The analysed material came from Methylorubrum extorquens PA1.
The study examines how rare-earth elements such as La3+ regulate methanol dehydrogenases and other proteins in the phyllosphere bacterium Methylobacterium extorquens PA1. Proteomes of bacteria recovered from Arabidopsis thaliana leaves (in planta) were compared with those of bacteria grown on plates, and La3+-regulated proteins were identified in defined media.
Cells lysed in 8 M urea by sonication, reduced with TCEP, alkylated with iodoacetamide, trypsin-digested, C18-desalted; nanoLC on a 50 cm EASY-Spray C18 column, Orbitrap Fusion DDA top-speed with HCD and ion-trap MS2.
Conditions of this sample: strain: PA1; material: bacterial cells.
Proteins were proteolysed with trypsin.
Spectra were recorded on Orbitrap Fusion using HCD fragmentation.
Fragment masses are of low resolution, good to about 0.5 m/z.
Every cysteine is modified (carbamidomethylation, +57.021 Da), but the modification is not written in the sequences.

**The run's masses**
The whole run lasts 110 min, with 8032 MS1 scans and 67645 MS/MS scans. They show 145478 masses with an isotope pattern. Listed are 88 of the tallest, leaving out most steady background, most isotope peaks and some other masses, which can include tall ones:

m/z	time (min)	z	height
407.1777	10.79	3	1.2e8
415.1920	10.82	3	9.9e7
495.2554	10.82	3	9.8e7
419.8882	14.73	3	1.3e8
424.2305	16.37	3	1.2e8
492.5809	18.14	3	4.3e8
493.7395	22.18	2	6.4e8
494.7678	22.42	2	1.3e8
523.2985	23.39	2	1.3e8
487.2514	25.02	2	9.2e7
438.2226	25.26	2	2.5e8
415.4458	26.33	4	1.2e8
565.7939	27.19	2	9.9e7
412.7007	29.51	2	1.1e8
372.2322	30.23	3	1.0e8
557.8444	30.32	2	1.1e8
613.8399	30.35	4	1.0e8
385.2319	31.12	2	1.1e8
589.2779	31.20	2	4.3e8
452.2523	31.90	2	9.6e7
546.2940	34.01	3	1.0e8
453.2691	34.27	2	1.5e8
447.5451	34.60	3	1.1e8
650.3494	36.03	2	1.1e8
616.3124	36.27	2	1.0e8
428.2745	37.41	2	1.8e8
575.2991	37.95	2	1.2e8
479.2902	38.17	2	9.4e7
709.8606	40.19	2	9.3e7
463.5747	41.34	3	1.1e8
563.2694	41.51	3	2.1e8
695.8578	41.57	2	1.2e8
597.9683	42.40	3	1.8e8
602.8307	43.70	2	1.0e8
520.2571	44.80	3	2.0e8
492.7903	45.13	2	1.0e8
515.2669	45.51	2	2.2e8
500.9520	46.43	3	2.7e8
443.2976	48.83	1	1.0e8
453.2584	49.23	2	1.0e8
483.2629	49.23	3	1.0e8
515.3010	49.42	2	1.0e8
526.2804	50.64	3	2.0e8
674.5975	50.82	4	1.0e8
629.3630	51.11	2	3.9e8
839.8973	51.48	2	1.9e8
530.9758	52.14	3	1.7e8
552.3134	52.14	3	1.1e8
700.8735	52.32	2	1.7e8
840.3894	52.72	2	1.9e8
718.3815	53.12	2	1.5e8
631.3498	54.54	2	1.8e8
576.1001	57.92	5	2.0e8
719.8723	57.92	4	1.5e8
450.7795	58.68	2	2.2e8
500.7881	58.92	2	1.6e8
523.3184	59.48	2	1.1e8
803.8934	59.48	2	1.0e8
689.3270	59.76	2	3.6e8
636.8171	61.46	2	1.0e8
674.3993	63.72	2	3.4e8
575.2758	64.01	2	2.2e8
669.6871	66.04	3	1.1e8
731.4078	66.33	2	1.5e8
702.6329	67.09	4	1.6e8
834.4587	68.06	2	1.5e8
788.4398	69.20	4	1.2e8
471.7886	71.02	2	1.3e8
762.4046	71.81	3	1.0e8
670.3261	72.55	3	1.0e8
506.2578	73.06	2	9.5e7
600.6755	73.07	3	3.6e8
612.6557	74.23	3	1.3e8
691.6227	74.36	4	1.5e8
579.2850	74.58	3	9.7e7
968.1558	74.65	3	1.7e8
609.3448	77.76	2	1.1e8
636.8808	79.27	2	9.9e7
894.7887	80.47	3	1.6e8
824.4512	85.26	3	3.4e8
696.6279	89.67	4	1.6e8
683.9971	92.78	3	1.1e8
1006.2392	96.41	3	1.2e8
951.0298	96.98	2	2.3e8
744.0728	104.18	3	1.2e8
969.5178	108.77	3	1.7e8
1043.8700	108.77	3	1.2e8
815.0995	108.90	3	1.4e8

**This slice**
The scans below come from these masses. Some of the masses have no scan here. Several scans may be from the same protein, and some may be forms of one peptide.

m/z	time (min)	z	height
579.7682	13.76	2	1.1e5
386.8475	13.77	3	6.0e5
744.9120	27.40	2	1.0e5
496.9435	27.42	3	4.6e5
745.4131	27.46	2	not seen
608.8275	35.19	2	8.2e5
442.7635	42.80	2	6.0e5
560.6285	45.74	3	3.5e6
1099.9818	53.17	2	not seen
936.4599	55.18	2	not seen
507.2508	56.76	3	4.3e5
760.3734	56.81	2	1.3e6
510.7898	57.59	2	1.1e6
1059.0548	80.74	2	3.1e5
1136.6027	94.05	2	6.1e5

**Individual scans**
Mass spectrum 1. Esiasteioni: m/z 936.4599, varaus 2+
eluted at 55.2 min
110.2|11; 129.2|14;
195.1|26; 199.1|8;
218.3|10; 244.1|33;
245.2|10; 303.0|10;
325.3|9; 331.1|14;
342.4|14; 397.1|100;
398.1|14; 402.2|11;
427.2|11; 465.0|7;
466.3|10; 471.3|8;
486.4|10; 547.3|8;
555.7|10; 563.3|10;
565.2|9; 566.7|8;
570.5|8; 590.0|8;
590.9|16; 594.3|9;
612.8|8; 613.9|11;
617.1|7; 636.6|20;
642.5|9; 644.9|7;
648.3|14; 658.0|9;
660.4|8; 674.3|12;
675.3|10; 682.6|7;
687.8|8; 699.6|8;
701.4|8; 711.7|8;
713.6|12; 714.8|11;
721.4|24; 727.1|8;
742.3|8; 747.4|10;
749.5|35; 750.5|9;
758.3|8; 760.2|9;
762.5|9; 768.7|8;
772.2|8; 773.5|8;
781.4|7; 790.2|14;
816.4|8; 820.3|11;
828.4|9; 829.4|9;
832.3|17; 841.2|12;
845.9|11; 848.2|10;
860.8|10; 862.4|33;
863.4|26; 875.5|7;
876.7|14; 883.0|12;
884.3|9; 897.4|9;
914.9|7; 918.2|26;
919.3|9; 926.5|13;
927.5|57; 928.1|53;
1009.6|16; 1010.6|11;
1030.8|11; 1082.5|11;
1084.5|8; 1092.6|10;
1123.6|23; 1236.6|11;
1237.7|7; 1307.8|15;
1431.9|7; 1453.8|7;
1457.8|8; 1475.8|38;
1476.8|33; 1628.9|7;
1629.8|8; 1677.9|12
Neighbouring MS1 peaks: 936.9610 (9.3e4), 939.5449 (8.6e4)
Call: HGSDPAAILFTSGSEGTPK
Match confidence: 0.99
Identified fragments:
129.2,y1-H2O
195.1,b2
244.1,y2
397.1,b4
398.1,b4 isotope
402.2,y4
466.3,a5
547.3,b6-H2O
565.2,b6
721.4,a8
749.5,b8
750.5,b8 isotope
762.5,y8
862.4,b9
863.4,y9
927.5,prec-H2O++
1009.6,b10
1092.6,b11-H2O
1123.6,y11
1236.6,y12 or b13-H2O
1307.8,y13
1453.8,b15-NH3
1457.8,y15-H2O
1475.8,y15
1476.8,y15 isotope
1628.9,b17
1629.8,b17 isotope
1677.9,y17

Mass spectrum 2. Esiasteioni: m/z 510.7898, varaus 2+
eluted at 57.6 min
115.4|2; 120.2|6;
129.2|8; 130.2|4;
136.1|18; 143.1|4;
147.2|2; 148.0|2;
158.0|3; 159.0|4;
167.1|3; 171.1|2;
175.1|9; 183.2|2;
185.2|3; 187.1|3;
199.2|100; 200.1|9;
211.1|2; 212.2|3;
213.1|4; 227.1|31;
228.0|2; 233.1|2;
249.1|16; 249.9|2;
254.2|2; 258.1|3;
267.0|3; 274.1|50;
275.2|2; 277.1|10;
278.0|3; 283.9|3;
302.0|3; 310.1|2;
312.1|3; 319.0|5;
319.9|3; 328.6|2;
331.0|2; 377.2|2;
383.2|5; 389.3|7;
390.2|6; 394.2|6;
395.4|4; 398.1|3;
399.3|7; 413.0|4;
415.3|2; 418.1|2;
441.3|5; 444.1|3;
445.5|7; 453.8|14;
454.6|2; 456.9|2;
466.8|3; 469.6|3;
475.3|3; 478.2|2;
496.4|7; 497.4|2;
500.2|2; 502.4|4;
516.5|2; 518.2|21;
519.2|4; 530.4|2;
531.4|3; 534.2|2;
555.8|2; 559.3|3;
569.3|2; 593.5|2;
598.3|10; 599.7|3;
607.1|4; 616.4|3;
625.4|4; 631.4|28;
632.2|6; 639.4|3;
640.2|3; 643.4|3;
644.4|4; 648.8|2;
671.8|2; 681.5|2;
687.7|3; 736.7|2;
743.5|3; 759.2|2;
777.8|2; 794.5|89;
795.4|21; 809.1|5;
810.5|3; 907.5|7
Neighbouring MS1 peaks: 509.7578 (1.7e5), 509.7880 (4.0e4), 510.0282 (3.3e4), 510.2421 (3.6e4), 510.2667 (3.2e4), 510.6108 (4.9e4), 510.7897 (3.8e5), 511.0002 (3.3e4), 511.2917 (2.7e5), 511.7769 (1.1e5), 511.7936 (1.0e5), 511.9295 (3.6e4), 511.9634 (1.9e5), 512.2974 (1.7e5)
Call: LIYLEDVR
Match confidence: 0.99
Identified fragments:
136.1,imm(Y)
175.1,y1
199.2,a2
227.1,b2
274.1,y2
389.3,y3
500.2,y4-H2O
518.2,y4
519.2,y4 isotope
631.4,y5
794.5,y6
795.4,y6 isotope
907.5,y7

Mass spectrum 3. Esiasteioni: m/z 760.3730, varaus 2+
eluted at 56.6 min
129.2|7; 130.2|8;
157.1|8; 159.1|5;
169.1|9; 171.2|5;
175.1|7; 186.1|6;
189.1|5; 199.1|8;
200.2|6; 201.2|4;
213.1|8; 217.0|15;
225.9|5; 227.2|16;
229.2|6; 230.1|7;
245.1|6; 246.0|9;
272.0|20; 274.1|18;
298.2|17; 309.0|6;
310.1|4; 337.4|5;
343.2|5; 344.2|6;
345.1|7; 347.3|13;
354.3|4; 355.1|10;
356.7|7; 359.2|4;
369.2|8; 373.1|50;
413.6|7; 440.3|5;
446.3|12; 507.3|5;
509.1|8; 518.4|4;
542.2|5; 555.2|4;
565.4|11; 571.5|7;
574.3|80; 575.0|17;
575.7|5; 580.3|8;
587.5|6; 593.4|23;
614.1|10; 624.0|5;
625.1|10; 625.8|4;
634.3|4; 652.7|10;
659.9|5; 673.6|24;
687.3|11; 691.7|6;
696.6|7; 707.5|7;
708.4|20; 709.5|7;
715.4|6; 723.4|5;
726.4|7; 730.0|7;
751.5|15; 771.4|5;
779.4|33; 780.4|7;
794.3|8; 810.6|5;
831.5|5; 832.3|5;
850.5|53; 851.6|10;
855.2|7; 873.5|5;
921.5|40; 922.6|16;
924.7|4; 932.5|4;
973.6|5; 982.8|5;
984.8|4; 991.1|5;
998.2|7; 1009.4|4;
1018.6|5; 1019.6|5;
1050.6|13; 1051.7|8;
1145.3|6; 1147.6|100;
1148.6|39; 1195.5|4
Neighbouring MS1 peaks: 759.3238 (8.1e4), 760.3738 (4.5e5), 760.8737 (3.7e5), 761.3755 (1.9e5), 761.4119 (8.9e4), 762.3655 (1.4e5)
Call: VGDTPEAAADFVATR
Match confidence: 0.99
Identified fragments:
129.2,a2
157.1,b2
347.3,y3
355.1,b4-H2O
373.1,b4
446.3,y4
565.4,y11-H2O++
574.3,y11++
593.4,y5
625.1,y12++
708.4,y6
709.5,y6 isotope
723.4,b8-H2O
751.5,prec-H2O++
779.4,y7
780.4,y7 isotope
794.3,b9-H2O
850.5,y8
851.6,y8 isotope
921.5,y9
922.6,y9 isotope
1050.6,y10
1051.7,y10 isotope
1147.6,y11
1148.6,y11 isotope

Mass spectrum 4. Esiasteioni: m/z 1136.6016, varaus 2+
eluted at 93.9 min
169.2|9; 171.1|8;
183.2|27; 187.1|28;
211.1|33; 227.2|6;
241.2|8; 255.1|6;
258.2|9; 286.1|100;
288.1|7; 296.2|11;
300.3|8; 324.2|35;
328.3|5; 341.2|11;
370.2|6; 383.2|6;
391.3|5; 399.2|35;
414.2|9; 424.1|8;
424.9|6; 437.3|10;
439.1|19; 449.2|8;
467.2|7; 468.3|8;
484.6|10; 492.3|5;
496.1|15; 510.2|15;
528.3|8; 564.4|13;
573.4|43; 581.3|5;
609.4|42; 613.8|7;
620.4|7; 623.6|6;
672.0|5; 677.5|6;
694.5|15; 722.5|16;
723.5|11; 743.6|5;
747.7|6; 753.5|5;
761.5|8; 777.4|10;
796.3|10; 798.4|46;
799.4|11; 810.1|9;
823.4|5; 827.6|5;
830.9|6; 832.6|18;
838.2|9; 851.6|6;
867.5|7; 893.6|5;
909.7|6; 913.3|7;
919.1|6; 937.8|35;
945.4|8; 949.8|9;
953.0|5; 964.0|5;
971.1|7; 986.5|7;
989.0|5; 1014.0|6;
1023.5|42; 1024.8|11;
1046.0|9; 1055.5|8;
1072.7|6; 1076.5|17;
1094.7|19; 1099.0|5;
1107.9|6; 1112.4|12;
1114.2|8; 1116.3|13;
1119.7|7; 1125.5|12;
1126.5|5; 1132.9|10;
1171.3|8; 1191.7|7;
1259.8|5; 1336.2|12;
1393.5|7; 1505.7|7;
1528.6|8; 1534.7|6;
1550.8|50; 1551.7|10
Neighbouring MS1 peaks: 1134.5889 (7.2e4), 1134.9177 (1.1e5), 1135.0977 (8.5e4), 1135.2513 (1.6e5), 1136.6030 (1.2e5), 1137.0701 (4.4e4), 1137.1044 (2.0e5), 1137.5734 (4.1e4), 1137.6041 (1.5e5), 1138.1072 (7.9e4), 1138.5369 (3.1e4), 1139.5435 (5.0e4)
Call: DAVLPILPETEAPQPGAPGPFR
Match confidence: 0.90
Identified fragments:
187.1,b2
258.2,a3
286.1,b3
399.2,b4
468.3,a5
496.1,b5
573.4,y5
581.3,a6
609.4,b6
694.5,a7
722.5,b7
798.4,y8
799.4,y8 isotope
832.6,y16++
937.8,y18++
1023.5,y10
1076.5,y11-H2O
1094.7,y11
1550.8,y15
1551.7,y15 isotope

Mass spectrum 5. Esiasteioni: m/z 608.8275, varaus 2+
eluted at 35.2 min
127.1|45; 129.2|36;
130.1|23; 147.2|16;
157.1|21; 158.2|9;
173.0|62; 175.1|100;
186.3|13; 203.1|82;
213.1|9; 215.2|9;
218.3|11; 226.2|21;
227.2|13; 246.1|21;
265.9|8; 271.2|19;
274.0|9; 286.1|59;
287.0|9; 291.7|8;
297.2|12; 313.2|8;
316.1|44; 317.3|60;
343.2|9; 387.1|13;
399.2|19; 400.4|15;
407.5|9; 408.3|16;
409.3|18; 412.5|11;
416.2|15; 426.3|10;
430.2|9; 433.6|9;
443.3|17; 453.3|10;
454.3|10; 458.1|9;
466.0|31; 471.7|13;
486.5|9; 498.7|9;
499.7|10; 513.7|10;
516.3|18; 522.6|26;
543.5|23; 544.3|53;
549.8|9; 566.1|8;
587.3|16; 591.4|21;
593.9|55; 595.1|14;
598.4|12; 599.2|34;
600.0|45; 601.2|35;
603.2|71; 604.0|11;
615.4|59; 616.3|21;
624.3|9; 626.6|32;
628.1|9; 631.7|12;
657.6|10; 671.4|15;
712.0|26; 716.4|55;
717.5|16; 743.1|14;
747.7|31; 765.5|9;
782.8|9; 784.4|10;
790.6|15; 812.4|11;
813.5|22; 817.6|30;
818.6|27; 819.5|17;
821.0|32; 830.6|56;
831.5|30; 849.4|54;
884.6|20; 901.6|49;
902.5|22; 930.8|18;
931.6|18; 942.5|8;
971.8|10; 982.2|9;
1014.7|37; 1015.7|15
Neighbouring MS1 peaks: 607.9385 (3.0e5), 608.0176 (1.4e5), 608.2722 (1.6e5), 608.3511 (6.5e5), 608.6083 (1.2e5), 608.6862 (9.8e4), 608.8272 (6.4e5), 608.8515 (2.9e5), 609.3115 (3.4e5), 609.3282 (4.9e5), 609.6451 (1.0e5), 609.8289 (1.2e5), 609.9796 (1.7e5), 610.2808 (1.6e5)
Call: AMLANTAQVAAR
Match confidence: 0.99
Identified fragments:
157.1,y1-H2O
175.1,y1 or a2
203.1,b2
246.1,y2
316.1,b3
317.3,y3
387.1,b4
416.2,y4
544.3,y5
600.0,prec-H2O++
615.4,y6
616.3,y6 isotope
716.4,y7
717.5,y7 isotope
784.4,b8-NH3
830.6,y8
831.5,y8 isotope
901.6,y9
902.5,y9 isotope
1014.7,y10
1015.7,y10 isotope

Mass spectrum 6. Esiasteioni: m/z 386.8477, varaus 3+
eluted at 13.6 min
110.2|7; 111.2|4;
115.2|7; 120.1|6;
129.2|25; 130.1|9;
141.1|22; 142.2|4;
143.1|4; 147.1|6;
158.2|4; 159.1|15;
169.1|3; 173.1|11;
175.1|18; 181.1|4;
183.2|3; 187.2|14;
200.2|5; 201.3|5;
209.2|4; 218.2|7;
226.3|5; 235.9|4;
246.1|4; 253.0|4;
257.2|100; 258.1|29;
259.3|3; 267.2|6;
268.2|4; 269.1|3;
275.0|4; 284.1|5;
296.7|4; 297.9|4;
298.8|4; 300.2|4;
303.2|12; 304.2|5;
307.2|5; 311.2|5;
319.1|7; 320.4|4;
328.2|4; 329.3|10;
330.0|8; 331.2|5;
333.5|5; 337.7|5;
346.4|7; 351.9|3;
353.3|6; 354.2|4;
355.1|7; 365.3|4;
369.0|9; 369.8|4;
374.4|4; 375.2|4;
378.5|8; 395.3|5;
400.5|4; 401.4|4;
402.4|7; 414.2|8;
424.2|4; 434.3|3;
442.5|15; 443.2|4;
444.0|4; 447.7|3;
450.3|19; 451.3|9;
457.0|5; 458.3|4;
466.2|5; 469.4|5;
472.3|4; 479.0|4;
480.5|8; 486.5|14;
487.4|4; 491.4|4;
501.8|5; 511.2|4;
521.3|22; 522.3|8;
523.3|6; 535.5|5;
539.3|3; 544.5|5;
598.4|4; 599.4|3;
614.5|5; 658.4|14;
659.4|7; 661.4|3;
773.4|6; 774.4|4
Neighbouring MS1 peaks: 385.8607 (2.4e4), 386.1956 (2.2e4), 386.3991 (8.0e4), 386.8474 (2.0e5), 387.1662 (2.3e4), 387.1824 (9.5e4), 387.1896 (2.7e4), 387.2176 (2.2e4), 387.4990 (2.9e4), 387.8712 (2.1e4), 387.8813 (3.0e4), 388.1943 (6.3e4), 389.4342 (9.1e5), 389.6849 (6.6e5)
Call: ADAQDHAFGAR
Match confidence: 0.99
Identified fragments:
110.2,imm(H)
120.1,imm(F)
159.1,a2
175.1,y1
187.2,b2
246.1,y2
303.2,y3
442.5,y8-H2O++
450.3,y4
521.3,y5
522.3,y5 isotope
658.4,y6
659.4,y6 isotope
773.4,y7
774.4,y7 isotope

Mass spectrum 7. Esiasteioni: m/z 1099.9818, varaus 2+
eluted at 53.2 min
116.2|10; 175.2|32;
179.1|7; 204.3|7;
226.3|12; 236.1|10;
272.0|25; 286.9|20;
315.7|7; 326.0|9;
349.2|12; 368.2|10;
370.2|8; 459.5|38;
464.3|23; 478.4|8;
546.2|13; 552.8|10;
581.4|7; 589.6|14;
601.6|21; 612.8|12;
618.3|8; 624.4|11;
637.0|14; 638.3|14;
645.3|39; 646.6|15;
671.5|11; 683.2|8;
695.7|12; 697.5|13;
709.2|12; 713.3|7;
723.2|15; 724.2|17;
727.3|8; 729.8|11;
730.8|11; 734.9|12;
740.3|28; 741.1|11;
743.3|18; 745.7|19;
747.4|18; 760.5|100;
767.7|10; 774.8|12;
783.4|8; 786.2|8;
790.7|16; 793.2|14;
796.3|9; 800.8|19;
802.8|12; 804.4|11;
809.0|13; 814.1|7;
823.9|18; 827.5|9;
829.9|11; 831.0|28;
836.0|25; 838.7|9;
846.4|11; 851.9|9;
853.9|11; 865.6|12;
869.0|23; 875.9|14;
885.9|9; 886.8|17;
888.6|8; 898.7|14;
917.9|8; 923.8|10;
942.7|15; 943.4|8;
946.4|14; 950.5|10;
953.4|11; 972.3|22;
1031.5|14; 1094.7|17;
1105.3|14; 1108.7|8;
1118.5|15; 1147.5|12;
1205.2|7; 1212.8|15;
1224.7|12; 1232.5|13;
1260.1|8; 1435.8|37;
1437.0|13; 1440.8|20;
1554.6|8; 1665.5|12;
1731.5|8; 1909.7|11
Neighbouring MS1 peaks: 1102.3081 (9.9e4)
Call: TSTLNQDQSDYWN(deam)GEVGQR
Match confidence: 0.95
Identified fragments:
175.2,y1
459.5,y4
612.8,y10++
645.3,y6 or b6
760.5,y7 or b7
888.6,b8
946.4,y8
1224.7,y10
1554.6,b13 or y13
1909.7,y16

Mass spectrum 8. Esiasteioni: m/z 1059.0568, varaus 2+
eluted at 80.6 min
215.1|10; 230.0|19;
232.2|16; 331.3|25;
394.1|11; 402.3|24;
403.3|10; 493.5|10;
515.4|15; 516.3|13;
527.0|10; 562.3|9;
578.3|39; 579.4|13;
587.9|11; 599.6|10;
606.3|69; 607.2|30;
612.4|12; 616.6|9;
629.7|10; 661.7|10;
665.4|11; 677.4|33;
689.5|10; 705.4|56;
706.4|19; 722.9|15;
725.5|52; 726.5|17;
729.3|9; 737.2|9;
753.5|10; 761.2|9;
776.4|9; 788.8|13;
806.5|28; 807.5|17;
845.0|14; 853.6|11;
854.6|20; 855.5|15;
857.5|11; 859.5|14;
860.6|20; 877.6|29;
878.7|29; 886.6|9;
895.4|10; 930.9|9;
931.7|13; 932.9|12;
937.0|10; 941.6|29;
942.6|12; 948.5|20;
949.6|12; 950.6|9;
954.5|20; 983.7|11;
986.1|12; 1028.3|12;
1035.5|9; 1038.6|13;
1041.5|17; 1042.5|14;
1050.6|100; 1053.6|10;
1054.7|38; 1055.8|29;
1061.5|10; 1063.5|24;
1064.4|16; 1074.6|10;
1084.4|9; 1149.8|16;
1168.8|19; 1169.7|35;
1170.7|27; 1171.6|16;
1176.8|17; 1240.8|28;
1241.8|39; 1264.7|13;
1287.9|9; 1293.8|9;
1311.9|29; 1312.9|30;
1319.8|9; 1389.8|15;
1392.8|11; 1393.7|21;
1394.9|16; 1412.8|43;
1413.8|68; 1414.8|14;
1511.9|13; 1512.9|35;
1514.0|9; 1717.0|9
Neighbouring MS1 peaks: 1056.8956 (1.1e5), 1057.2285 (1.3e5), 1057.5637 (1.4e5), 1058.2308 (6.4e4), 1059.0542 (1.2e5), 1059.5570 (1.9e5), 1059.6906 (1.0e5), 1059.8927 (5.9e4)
Call: (pyro)-QVGSGGHVTAADLSEPLLAVGR
Match confidence: 0.99
Identified fragments:
232.2,y2
331.3,y3
394.1,b5-H2O
402.3,y4
515.4,y5
578.3,a7
606.3,b7
607.2,b7 isotope
677.4,a8
705.4,b8
706.4,b8 isotope
725.5,y7
726.5,y7 isotope
806.5,b9
807.5,b9 isotope
853.6,y17++
854.6,y8
859.5,b10-H2O
877.6,b10
941.6,y9
942.6,y9 isotope
948.5,b11
949.6,b11 isotope
1035.5,a12
1054.7,y10
1055.8,y10 isotope
1063.5,b12
1064.4,b12 isotope
1169.7,y11
1170.7,y11 isotope
1176.8,b13
1240.8,y12
1311.9,y13
1392.8,b15
1412.8,y14
1511.9,y15

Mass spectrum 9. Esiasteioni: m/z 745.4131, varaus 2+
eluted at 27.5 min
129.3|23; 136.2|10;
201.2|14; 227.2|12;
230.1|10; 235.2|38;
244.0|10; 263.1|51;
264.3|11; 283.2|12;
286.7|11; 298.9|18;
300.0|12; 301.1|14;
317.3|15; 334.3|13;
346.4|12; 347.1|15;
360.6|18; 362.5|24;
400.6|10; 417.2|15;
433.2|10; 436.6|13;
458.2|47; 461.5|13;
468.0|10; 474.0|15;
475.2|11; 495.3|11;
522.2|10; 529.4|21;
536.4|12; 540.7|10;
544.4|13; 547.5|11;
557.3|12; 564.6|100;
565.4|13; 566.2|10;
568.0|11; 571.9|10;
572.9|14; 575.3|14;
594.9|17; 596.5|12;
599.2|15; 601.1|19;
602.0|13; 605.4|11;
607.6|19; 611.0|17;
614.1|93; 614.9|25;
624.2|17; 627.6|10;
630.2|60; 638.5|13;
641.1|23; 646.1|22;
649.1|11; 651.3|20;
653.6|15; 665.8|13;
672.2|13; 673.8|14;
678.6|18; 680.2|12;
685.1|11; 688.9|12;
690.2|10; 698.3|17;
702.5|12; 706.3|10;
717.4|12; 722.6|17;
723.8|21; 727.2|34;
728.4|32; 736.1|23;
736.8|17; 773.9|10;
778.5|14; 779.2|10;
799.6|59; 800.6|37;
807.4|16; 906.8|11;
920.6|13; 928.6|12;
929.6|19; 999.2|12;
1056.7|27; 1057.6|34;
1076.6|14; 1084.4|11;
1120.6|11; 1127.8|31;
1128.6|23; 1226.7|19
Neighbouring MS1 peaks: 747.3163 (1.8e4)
Call: YVVAGAEPVKQATR isolated at M+1
Match confidence: 0.99
Identified fragments:
235.2,a2
263.1,b2
334.3,a3
400.6,y7++
433.2,b4
564.6,y11++
614.1,y12++
702.5,y6
736.1,prec-H2O++
799.6,y7
800.6,y7 isotope
928.6,y8
1056.7,y10
1127.8,y11
1128.6,y11 isotope
1226.7,y12

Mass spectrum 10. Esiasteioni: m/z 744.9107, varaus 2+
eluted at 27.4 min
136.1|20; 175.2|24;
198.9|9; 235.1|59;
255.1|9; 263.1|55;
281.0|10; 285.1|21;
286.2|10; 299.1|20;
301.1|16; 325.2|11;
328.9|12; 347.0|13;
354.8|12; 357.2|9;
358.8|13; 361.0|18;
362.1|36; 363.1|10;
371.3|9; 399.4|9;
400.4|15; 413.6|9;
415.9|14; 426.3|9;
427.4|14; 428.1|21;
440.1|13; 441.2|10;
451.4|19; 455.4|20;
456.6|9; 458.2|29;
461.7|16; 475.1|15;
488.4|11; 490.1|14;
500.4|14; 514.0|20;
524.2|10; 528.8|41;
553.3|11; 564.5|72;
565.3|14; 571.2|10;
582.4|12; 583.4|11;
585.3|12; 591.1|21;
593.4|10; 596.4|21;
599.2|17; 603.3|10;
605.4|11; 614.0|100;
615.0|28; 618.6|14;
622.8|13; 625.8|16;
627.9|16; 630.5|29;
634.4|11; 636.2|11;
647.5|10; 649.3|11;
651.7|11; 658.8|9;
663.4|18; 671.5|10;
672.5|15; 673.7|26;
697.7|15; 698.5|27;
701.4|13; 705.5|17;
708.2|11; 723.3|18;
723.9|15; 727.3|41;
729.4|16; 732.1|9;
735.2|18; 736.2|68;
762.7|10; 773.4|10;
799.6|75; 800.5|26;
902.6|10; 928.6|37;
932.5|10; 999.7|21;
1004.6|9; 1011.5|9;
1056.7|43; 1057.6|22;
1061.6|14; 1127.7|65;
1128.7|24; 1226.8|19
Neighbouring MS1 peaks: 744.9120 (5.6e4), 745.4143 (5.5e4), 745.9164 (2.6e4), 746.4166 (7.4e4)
Call: YVVAGAEPVKQATR
Match confidence: 0.99
Identified fragments:
175.2,y1
235.1,a2
263.1,b2
362.1,b3
363.1,b3 isotope
400.4,y7++
500.4,y9++
528.8,y10++
564.5,y11++
603.3,y5
614.0,y12++
663.4,y13++
672.5,b7-H2O
736.2,prec-H2O++
799.6,y7
800.5,y7 isotope
928.6,y8
999.7,y9
1056.7,y10
1057.6,y10 isotope
1127.7,y11
1128.7,y11 isotope
1226.8,y12

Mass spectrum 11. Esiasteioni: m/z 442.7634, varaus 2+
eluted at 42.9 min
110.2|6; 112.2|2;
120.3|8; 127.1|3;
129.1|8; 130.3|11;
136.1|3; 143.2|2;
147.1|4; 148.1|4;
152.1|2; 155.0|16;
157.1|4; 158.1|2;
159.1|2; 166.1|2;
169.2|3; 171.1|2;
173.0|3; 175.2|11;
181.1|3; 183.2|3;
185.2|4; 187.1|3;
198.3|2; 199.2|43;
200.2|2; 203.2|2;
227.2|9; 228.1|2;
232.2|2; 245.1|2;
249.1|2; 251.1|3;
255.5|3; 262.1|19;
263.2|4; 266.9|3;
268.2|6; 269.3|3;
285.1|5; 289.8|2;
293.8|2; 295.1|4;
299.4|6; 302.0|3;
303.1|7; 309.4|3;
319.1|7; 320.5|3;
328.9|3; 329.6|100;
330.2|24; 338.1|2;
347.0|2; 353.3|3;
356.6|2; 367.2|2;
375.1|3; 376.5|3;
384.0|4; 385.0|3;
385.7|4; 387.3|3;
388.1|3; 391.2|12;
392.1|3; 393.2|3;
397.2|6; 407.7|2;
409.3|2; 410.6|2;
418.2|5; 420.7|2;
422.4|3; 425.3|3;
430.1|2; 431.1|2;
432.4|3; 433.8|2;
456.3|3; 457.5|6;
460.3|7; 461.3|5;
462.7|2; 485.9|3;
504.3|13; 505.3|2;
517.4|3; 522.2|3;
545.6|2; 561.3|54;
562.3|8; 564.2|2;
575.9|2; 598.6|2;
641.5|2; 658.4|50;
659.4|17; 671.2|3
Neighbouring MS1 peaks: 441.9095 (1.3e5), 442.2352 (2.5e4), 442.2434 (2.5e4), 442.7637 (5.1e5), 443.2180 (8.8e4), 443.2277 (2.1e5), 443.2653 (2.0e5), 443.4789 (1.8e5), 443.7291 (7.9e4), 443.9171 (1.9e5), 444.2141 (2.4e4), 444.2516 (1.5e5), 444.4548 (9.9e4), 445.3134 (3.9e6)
Call: LLPGIESR
Match confidence: 0.95
Identified fragments:
175.2,y1
199.2,a2
227.2,b2
262.1,y2
329.6,y6++
391.2,y3
392.1,y3 isotope
504.3,y4
505.3,y4 isotope
561.3,y5
562.3,y5 isotope
658.4,y6
659.4,y6 isotope

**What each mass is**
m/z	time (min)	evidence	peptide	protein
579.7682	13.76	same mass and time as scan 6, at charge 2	ADAQDHAFGAR	Class I SAM-dependent methyltransferase (A0AAX3WHR4)
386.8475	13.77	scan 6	ADAQDHAFGAR	Class I SAM-dependent methyltransferase (A0AAX3WHR4)
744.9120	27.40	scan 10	YVVAGAEPVKQATR	Putative bifunctional protein (Aas-like): 2-acylglycerophosphoethanolamine acyltransferase and Acyl-acyl carrier protein synthetase (A0A2N9AUV6)
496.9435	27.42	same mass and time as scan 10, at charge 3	YVVAGAEPVKQATR	Putative bifunctional protein (Aas-like): 2-acylglycerophosphoethanolamine acyltransferase and Acyl-acyl carrier protein synthetase (A0A2N9AUV6)
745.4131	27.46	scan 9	YVVAGAEPVKQATR isolated at M+1	Putative bifunctional protein (Aas-like): 2-acylglycerophosphoethanolamine acyltransferase and Acyl-acyl carrier protein synthetase (A0A2N9AUV6)
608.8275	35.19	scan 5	AMLANTAQVAAR	Putative bifunctional protein (Aas-like): 2-acylglycerophosphoethanolamine acyltransferase and Acyl-acyl carrier protein synthetase (A0A2N9AUV6)
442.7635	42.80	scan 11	LLPGIESR	Putative bifunctional protein (Aas-like): 2-acylglycerophosphoethanolamine acyltransferase and Acyl-acyl carrier protein synthetase (A0A2N9AUV6)
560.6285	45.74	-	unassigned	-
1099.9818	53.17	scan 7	TSTLNQDQSDYWN(deam)GEVGQR	Class I SAM-dependent methyltransferase (A0AAX3WHR4)
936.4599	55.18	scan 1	HGSDPAAILFTSGSEGTPK	Putative bifunctional protein (Aas-like): 2-acylglycerophosphoethanolamine acyltransferase and Acyl-acyl carrier protein synthetase (A0A2N9AUV6)
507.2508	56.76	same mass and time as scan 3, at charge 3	VGDTPEAAADFVATR	Class I SAM-dependent methyltransferase (A0AAX3WHR4)
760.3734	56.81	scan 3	VGDTPEAAADFVATR	Class I SAM-dependent methyltransferase (A0AAX3WHR4)
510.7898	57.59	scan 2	LIYLEDVR	Putative bifunctional protein (Aas-like): 2-acylglycerophosphoethanolamine acyltransferase and Acyl-acyl carrier protein synthetase (A0A2N9AUV6)
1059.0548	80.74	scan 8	(pyro)-QVGSGGHVTAADLSEPLLAVGR	Class I SAM-dependent methyltransferase (A0AAX3WHR4)
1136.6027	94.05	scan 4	DAVLPILPETEAPQPGAPGPFR	a variant or close relative of Class I SAM-dependent methyltransferase (A0AAX3WHR4)

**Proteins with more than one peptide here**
- Scans 1, 2, 5, 9, 10 and 11: 5 peptides of Putative bifunctional protein (Aas-like): 2-acylglycerophosphoethanolamine acyltransferase and Acyl-acyl carrier protein synthetase (TK0001_4507, A0A2N9AUV6, Methylorubrum extorquens). These scans cover residues 759-766, 789-807, 815-826, 909-922 and 962-969 of its 1138 residues.
- Scans 3, 4, 6, 7 and 8: 5 peptides of Class I SAM-dependent methyltransferase (KEC54_05910, A0AAX3WHR4, Methylorubrum extorquens) or of its close relatives.